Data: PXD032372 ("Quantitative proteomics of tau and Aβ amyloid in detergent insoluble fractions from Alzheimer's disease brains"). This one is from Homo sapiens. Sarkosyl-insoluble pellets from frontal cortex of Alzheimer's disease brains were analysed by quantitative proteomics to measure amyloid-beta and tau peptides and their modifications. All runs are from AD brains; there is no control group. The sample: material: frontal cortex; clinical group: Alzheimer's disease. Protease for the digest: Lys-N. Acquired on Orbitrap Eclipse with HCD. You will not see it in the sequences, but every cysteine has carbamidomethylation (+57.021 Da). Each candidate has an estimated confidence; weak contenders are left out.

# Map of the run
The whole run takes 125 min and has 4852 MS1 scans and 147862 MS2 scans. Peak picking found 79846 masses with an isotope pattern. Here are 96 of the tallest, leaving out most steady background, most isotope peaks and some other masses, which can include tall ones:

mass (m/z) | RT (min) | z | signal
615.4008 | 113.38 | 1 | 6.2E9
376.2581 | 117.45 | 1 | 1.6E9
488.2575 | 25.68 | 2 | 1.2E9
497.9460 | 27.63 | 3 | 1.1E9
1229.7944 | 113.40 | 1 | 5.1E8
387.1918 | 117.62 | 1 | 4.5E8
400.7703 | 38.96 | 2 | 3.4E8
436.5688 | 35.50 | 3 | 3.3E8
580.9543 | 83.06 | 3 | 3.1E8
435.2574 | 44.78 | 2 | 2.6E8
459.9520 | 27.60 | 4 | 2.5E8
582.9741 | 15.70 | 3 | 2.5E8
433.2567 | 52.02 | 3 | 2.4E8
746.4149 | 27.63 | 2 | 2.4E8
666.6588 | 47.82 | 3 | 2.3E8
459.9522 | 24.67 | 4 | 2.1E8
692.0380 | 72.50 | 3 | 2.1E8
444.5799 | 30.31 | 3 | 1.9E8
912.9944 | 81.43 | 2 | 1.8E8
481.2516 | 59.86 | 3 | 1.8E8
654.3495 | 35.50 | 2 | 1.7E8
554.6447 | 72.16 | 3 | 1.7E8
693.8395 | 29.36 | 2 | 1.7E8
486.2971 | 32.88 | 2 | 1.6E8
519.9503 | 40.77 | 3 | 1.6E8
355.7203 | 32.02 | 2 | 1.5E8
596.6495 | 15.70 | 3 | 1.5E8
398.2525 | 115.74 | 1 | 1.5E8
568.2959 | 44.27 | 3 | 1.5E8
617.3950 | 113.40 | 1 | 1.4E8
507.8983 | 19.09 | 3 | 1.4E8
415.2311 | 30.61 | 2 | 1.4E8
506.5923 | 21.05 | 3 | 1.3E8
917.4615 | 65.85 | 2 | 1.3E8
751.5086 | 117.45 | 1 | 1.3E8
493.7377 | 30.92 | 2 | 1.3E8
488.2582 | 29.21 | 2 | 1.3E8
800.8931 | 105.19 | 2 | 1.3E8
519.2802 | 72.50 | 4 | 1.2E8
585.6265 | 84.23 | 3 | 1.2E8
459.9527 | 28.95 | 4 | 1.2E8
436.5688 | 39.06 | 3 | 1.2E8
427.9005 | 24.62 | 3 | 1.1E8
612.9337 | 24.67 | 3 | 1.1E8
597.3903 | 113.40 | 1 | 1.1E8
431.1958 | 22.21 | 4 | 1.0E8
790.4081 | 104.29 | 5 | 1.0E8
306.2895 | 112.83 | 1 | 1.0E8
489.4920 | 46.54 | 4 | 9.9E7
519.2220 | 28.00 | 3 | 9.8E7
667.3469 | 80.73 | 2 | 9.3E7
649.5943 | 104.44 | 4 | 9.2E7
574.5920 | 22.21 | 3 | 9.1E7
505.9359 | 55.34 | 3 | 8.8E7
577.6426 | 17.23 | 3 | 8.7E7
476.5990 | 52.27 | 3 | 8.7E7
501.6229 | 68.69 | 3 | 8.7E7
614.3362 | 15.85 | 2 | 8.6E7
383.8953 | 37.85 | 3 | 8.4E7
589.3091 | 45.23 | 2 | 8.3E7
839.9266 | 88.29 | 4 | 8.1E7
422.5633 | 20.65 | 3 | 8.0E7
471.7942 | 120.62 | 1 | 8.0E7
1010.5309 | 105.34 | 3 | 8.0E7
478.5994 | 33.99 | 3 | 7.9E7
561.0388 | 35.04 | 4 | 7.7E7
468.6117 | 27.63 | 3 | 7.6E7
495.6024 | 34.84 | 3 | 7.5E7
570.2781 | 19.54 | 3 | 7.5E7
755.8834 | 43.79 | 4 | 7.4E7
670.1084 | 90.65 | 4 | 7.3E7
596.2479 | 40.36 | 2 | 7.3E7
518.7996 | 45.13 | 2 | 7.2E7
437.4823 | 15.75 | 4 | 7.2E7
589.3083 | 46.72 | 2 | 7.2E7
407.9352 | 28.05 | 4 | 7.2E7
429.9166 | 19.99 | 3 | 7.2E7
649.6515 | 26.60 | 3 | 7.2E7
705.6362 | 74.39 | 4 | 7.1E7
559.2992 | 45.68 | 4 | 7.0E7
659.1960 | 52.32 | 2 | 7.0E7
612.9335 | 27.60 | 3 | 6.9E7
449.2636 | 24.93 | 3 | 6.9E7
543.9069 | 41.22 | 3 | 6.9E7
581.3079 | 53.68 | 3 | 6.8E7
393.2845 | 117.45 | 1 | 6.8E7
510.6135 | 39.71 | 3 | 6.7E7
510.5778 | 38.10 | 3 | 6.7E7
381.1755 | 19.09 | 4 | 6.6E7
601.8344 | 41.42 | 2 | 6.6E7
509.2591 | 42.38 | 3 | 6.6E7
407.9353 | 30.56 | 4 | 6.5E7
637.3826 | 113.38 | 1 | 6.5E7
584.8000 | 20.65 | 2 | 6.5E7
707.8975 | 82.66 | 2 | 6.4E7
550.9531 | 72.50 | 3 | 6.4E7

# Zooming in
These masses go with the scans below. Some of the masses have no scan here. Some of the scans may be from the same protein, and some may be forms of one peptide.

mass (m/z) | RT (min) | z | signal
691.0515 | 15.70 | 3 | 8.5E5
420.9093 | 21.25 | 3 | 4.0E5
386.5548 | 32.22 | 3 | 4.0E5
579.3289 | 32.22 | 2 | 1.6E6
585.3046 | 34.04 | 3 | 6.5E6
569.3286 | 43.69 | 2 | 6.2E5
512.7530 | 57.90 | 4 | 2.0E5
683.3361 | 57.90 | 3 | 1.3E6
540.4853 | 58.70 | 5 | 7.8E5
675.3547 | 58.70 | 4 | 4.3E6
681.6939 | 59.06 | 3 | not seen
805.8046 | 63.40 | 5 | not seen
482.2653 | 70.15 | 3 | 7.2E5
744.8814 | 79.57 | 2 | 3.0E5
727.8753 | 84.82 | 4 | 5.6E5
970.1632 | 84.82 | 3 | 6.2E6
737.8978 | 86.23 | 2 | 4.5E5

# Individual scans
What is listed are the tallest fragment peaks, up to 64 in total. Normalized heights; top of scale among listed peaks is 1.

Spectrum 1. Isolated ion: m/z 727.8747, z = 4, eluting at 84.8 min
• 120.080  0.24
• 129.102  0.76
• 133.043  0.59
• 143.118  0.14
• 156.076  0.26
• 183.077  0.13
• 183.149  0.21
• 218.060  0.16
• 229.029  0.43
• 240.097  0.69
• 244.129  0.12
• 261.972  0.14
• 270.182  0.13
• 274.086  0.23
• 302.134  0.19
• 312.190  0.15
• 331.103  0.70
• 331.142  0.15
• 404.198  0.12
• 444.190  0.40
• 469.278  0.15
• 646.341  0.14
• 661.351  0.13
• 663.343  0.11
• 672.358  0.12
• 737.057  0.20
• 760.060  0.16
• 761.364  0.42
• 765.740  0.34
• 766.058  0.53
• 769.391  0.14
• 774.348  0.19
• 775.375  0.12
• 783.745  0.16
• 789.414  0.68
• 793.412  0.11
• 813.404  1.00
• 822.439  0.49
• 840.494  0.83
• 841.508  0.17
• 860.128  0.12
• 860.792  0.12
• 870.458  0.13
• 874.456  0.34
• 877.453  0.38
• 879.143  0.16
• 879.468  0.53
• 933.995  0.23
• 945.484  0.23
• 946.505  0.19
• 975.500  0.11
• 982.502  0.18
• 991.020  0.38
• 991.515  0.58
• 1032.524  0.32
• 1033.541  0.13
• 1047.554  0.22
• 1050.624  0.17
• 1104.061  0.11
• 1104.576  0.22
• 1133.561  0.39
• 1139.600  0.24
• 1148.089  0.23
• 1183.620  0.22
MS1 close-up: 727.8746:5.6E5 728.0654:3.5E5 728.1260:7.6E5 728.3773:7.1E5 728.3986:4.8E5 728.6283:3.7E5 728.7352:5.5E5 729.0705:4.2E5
Potential peptides:
#1 [+42.0106]-ACGLVASNLNLKPGECLRVRGEVAPDA - fairly high, 90%
From: Galectin-1 (LGALS1, P09382)
Interpreted peaks:
133.04	C(cam) immonium
270.18	int GLV
274.09	b2
302.13	y3
331.10	b3
331.14	int CGL
444.19	b4
663.34	y12-NH3++
765.74	y21+++
775.38	b15-NH3++
789.41	y22+++
813.40	y15++
822.44	y23+++
860.13	y24+++
877.45	y16++
879.14	y25+++
934.00	y17++
982.50	y18-NH3++
991.02	y18++
991.52	y18++ iso1
1047.55	y19++
1104.58	y20++
1139.60	y21-NH3++
1148.09	y21++
1183.62	y22++

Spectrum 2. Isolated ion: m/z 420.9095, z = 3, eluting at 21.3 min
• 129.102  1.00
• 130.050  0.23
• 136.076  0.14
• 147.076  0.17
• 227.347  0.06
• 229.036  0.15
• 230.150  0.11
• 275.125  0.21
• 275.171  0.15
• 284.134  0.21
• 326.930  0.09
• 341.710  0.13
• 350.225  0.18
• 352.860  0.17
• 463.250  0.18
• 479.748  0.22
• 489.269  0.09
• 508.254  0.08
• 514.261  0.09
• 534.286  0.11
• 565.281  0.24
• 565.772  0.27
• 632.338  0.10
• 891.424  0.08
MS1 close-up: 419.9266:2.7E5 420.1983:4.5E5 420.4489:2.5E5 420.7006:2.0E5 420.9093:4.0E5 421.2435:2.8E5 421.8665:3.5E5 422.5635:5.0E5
Potential peptides:
#1 KLKDELASTKQ - high, 99%
From: B-cell receptor-associated protein 31 (BCAP31, P51572)
Interpreted peaks:
130.05	y1-NH3
147.08	y1
275.17	y2
463.25	y4
534.29	y5

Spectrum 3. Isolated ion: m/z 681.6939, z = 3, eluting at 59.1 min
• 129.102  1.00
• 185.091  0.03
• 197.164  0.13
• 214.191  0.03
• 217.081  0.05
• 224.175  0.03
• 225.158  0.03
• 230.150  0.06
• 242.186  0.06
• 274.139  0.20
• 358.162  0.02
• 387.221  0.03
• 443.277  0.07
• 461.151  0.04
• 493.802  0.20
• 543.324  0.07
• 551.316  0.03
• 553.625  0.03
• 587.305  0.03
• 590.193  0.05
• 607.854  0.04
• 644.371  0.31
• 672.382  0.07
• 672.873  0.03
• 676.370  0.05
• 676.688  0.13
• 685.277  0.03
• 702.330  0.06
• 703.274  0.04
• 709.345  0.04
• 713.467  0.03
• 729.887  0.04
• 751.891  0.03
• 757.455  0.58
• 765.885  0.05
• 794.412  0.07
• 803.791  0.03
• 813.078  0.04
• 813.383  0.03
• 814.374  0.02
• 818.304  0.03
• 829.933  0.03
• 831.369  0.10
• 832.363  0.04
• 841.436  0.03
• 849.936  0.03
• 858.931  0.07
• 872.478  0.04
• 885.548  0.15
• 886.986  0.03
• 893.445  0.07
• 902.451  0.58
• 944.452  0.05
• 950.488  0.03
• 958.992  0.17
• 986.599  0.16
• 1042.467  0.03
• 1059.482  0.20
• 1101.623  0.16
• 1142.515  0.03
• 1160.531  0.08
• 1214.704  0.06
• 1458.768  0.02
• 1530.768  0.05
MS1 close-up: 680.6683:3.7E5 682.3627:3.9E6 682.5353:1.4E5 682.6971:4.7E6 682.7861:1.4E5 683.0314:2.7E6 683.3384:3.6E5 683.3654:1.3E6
Potential peptides:
#1 KLDVGNAEVKLEEENRSL - low, 40%
#2 something unlisted - low, 60%
From: B-cell receptor-associated protein 31 (BCAP31, P51572), if the peptide is right
Interpreted peaks:
214.19	a2
224.18	b2-H2O
225.16	b2-NH3
242.19	b2
765.89	y13++
794.41	y14++
1530.77	y13
Probable second peptide in the scan: KISEEDELDTKLTRIPSA [z=3] - y3 274.14, y4 387.22, y5 543.32, b5 587.31, y6 644.37, b6 702.33, y7 757.46, b7 831.37, y8 885.55, b8 944.45, y9 986.60, b9 1059.48, y10 1101.62, b10 1160.53, y11 1214.70

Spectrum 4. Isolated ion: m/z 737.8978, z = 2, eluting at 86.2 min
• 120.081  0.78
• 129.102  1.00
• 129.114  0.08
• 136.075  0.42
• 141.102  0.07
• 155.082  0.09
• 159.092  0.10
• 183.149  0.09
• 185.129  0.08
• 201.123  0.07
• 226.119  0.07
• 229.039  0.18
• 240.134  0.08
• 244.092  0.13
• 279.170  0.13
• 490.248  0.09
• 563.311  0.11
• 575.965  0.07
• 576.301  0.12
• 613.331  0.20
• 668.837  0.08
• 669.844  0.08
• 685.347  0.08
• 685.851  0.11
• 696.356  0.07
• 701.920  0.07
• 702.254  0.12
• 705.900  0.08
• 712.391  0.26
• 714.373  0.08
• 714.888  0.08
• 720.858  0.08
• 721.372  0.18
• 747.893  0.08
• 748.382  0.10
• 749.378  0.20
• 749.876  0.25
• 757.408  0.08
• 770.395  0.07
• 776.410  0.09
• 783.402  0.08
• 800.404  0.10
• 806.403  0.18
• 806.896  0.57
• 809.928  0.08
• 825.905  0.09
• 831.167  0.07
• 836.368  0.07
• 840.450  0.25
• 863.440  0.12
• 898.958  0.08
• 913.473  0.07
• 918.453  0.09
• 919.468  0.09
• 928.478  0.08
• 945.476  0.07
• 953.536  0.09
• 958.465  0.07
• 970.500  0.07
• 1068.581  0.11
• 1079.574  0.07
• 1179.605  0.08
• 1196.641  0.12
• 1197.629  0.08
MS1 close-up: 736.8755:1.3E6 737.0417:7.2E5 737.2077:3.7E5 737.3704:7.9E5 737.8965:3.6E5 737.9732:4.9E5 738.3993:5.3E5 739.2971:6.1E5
Potential peptides:
#1 KQQEVVQIDQFL - high, 99%
From: F-box only protein 41 (FBXO41, Q8TF61)
Interpreted peaks:
120.08	F immonium
240.13	b2-NH3
279.17	y2
613.33	b5
712.39	b6
840.45	b7
953.54	b8
1068.58	b9
1179.61	b10-NH3
1196.64	b10

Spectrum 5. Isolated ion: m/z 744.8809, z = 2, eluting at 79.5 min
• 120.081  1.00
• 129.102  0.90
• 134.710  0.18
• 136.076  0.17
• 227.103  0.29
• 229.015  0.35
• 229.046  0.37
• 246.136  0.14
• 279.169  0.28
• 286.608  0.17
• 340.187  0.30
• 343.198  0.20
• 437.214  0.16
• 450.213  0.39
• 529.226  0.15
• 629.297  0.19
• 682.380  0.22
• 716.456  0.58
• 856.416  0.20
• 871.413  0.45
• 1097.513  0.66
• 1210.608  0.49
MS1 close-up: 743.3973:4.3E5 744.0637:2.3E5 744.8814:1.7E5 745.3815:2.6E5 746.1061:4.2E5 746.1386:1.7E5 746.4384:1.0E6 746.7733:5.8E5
Potential peptides:
#1 KDVPSSEQPELFL - fairly high, 90%
From: Serine/threonine-protein phosphatase 2A 56 kDa regulatory subunit epsilon isoform (PPP2R5E, Q16537)
Interpreted peaks:
120.08	F immonium
227.10	b2-NH3
279.17	y2
340.19	int PEL
343.20	b3
529.23	int PSSEQ
871.41	b8
1097.51	b10
1210.61	b11

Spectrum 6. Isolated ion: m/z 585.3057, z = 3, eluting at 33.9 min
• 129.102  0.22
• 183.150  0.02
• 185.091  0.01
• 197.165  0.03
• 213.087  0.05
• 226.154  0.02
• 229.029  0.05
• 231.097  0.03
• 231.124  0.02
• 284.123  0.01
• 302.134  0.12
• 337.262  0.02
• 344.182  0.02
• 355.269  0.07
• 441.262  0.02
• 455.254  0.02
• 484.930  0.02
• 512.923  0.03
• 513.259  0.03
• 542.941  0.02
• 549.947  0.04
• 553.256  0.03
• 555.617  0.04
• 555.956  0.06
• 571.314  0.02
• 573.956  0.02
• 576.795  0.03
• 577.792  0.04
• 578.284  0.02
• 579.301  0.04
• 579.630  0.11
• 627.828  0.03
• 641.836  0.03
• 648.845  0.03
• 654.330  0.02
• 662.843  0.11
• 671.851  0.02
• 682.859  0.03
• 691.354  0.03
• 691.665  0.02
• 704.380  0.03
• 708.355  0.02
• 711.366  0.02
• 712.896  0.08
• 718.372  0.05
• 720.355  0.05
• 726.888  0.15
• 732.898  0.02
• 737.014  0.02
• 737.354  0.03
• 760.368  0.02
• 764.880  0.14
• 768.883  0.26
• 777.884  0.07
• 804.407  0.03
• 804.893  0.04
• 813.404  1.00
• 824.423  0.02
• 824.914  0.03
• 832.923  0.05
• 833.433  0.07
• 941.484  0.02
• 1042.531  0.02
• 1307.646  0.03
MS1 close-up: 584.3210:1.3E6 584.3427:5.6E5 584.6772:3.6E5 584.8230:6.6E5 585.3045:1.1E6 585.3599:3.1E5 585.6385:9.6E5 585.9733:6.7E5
Potential peptides:
#1 KPGECLRVRGEVAPDA - fairly high, 90%
From: Galectin-1 (LGALS1, P09382)
Interpreted peaks:
185.09	int PD-CO
213.09	int PD
226.15	b2
284.12	y3-H2O
302.13	y3
579.30	precursor-H2O+++
579.63	precursor-NH3+++
641.84	b11++
662.84	y12-H2O++
671.85	y12++
682.86	b12-NH3++
718.37	b13-NH3++
726.89	b13++
764.88	y14++
804.89	y15-NH3++
813.40	y15++
832.92	b15++

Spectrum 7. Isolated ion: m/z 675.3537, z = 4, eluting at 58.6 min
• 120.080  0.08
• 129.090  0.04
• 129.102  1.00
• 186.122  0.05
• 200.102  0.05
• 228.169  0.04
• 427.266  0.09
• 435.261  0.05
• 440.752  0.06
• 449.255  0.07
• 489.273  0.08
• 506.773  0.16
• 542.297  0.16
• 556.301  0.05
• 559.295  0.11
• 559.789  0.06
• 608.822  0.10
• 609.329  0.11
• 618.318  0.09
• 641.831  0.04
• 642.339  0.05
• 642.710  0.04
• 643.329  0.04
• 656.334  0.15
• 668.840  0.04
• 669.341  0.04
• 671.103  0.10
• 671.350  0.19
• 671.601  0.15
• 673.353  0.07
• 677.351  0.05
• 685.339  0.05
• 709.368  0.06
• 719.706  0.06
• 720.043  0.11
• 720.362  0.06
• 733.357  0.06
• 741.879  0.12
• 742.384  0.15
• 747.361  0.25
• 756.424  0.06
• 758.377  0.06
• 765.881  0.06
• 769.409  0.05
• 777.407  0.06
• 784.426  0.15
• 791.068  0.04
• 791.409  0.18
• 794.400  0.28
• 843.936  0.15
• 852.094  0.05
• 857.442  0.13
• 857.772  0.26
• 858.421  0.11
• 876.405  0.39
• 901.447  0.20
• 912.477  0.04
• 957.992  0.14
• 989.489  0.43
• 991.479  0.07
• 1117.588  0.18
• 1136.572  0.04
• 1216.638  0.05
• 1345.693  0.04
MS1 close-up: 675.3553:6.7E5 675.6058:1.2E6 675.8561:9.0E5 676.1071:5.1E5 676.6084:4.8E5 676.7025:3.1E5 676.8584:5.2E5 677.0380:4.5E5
Potential peptides:
#1 KGAAVDGGKLDVGNAEVKLEEENRSL - high, 99%
From: B-cell receptor-associated protein 31 (BCAP31, P51572)
Interpreted peaks:
120.08	b3-H2O++
186.12	b2
200.10	int GAA
228.17	int VK
427.27	b5
440.75	b10-NH3++
449.26	b10++
489.27	y4
506.77	b11++
542.30	b6
556.30	b12++
559.30	y9++
608.82	y10++
609.33	y10++ iso1
618.32	y5
641.83	b14++
642.34	b14++ iso1
643.33	y25++++
656.33	b8
668.84	b15-NH3++
669.34	b15-NH3++ iso1
671.10	precursor-NH3++++
671.35	precursor-NH3++++ iso1
671.60	precursor-NH3++++ iso2
673.35	y11++
677.35	b15++
719.71	y20+++
720.04	y20+++ iso1
733.36	b16-NH3++
741.88	b16++
742.38	b16++ iso1
747.36	y6
765.88	y13++
784.43	b9
791.07	y22+++
791.41	b17++
794.40	y14++
843.94	y15++
857.44	y25+++
857.77	y25+++ iso1
876.41	y7
901.45	y16++
957.99	y17++
989.49	y8
1117.59	y9
1136.57	y21++
1216.64	y10
1345.69	y11

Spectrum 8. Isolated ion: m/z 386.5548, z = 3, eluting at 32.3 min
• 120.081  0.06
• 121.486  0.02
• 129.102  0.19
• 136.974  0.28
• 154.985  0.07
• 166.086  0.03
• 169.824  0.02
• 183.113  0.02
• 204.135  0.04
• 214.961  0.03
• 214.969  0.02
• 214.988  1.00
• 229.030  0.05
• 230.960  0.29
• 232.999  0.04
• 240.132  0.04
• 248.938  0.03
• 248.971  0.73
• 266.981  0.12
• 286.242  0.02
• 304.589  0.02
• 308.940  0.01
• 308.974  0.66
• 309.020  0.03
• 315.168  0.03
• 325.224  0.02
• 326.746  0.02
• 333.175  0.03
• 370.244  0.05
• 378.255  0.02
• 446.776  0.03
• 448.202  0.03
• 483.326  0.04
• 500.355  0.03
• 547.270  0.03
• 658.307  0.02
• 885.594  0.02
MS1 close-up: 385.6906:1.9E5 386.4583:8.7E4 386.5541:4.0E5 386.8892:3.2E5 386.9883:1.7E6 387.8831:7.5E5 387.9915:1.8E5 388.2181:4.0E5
Potential peptides:
#1 KLQIQVDEKG - fairly high, 90%
From: Iron-sulfur cluster assembly enzyme ISCU (ISCU, Q9H1K1)
Interpreted peaks:
204.14	y2
315.17	y3-H2O
333.18	y3
370.24	b3
448.20	y4
483.33	b4
547.27	y5
658.31	y6-NH3

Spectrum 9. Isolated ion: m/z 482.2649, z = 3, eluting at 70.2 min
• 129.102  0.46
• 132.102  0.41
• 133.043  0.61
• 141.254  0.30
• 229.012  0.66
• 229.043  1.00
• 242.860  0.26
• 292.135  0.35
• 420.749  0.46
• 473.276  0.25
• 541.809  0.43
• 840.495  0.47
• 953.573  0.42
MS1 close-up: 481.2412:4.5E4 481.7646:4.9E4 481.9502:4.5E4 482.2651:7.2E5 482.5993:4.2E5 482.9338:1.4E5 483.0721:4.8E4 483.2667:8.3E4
Potential peptides:
#1 KKLNGLADLEACI - high, 99%
From: Prolyl endopeptidase-like (PREPL, Q4J6C6)
Interpreted peaks:
129.10	b2++
132.10	y1
133.04	C(cam) immonium
292.14	y2
420.75	b8++
541.81	b10++
840.50	b8
953.57	b9

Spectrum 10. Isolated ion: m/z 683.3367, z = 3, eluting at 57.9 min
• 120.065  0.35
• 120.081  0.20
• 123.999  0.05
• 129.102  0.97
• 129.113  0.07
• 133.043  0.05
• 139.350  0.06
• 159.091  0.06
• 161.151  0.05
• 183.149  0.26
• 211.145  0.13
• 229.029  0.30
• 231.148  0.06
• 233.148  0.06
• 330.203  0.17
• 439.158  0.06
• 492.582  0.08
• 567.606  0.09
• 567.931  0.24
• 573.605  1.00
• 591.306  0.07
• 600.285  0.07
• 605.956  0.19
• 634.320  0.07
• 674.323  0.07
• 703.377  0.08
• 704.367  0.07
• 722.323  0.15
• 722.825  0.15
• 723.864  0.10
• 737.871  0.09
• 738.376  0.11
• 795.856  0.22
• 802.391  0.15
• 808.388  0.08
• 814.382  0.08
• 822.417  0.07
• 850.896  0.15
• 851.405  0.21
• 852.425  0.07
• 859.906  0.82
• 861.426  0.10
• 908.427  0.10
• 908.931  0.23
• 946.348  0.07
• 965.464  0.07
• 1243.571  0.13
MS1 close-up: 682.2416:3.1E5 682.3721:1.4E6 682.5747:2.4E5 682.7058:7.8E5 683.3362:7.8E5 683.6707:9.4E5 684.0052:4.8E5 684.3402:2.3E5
Potential peptides:
#1 KFAEGKLFEETGHEDPIT - fairly high, 90%
From: Prolyl endopeptidase-like (PREPL, Q4J6C6)
Interpreted peaks:
120.07	y1
120.08	F immonium
233.15	y2
330.20	y3
439.16	int GHED
737.87	b13++
738.38	b13++ iso1
802.39	b14++
850.90	b15-H2O++
851.41	y15++
859.91	b15++
908.43	b16++
908.93	b16++ iso1

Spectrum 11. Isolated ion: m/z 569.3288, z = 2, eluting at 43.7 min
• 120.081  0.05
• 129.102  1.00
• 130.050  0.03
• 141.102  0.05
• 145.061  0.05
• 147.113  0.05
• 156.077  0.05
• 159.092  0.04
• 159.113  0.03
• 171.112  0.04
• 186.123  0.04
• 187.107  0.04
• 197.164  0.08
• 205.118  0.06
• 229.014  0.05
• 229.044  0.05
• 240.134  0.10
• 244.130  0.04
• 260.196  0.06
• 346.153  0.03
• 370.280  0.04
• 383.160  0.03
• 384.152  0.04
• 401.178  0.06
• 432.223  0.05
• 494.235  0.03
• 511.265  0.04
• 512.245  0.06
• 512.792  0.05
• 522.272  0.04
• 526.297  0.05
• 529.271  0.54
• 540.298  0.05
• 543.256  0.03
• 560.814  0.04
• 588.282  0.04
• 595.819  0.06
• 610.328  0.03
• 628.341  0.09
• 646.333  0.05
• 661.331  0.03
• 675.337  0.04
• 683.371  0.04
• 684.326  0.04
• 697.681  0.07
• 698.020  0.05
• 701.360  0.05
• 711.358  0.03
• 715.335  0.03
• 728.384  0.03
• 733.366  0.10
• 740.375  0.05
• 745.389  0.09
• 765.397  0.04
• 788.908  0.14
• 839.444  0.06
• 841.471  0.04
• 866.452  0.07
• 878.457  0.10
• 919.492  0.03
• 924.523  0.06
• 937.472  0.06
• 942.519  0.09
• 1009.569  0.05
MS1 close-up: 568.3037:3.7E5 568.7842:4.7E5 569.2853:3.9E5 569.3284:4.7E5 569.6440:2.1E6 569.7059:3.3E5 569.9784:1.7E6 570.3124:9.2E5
Potential peptides:
#1 KGIVSYTEKL - fairly high, 90%
From: Prolyl endopeptidase-like (PREPL, Q4J6C6)
Interpreted peaks:
186.12	b2
260.20	y2
560.81	precursor-NH3++
740.38	y6
839.44	y7
878.46	b8
1009.57	y9
Probable second peptide in the scan: KIGSLDNITHVPGGGNK [z=3] - y1 147.11, y6 529.27, y7 628.34, y8 765.40, b8 841.47, b9 942.52

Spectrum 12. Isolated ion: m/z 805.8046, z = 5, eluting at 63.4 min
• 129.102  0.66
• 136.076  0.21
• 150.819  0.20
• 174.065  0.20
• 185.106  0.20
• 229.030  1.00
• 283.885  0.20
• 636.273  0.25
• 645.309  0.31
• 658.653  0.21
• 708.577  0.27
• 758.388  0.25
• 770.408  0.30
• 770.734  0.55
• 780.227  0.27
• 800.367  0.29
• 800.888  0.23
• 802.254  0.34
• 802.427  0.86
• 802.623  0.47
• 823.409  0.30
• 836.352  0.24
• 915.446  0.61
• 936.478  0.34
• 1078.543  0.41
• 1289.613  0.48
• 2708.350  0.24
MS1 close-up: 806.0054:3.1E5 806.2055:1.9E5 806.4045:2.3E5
Potential peptides:
#1 KEAIAEHAKDTGEGYQTPNIILDIQPGGNHVIEDSHK - low, 60%
#2 something unlisted - low, 40%
From: Prolyl endopeptidase-like (PREPL, Q4J6C6), if the peptide is right
Interpreted peaks:
129.10	y1-H2O
136.08	Y immonium
645.31	y12++
800.89	b15++
823.41	y15++
915.45	b17++
936.48	y17++
1078.54	y9
1289.61	y12

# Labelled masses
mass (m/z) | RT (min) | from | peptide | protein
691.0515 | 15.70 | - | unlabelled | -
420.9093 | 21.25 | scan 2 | KLKDELASTKQ | BCAP31
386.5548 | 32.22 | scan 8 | KLQIQVDEKG | ISCU
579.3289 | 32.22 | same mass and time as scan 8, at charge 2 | KLQIQVDEKG | ISCU
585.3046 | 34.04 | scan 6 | KPGECLRVRGEVAPDA | LGALS1
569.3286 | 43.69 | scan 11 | KGIVSYTEKL | PREPL
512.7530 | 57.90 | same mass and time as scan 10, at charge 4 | KFAEGKLFEETGHEDPIT | PREPL
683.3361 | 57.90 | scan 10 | KFAEGKLFEETGHEDPIT | PREPL
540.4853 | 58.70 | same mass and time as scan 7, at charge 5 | KGAAVDGGKLDVGNAEVKLEEENRSL | BCAP31
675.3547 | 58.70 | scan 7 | KGAAVDGGKLDVGNAEVKLEEENRSL | BCAP31
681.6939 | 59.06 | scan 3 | KLDVGNAEVKLEEENRSL (only a guess) | BCAP31, if the peptide is right
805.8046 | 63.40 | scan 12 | KEAIAEHAKDTGEGYQTPNIILDIQPGGNHVIEDSHK (uncertain) | PREPL, if the peptide is right
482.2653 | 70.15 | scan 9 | KKLNGLADLEACI | PREPL
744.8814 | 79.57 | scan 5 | KDVPSSEQPELFL | PPP2R5E
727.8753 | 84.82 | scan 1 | [+42.0106]-ACGLVASNLNLKPGECLRVRGEVAPDA | LGALS1
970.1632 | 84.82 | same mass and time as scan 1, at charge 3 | [+42.0106]-ACGLVASNLNLKPGECLRVRGEVAPDA | LGALS1
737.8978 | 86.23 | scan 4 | KQQEVVQIDQFL | FBXO41

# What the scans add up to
- Scans 1 and 6: 2 peptides of Galectin-1 (LGALS1, P09382). These scans cover residues 2-28 of its 135 residues.
- Scans 2 and 7: 2 peptides of B-cell receptor-associated protein 31 (BCAP31, P51572). These scans cover residues 159-184 and 190-200 of its 246 residues. Scan 3 may belong here too.
- Scans 9, 10 and 11: 3 peptides of Prolyl endopeptidase-like (PREPL, Q4J6C6). These scans cover residues 421-438, 527-539 and 651-660 of its 727 residues. Scan 12 may belong here too.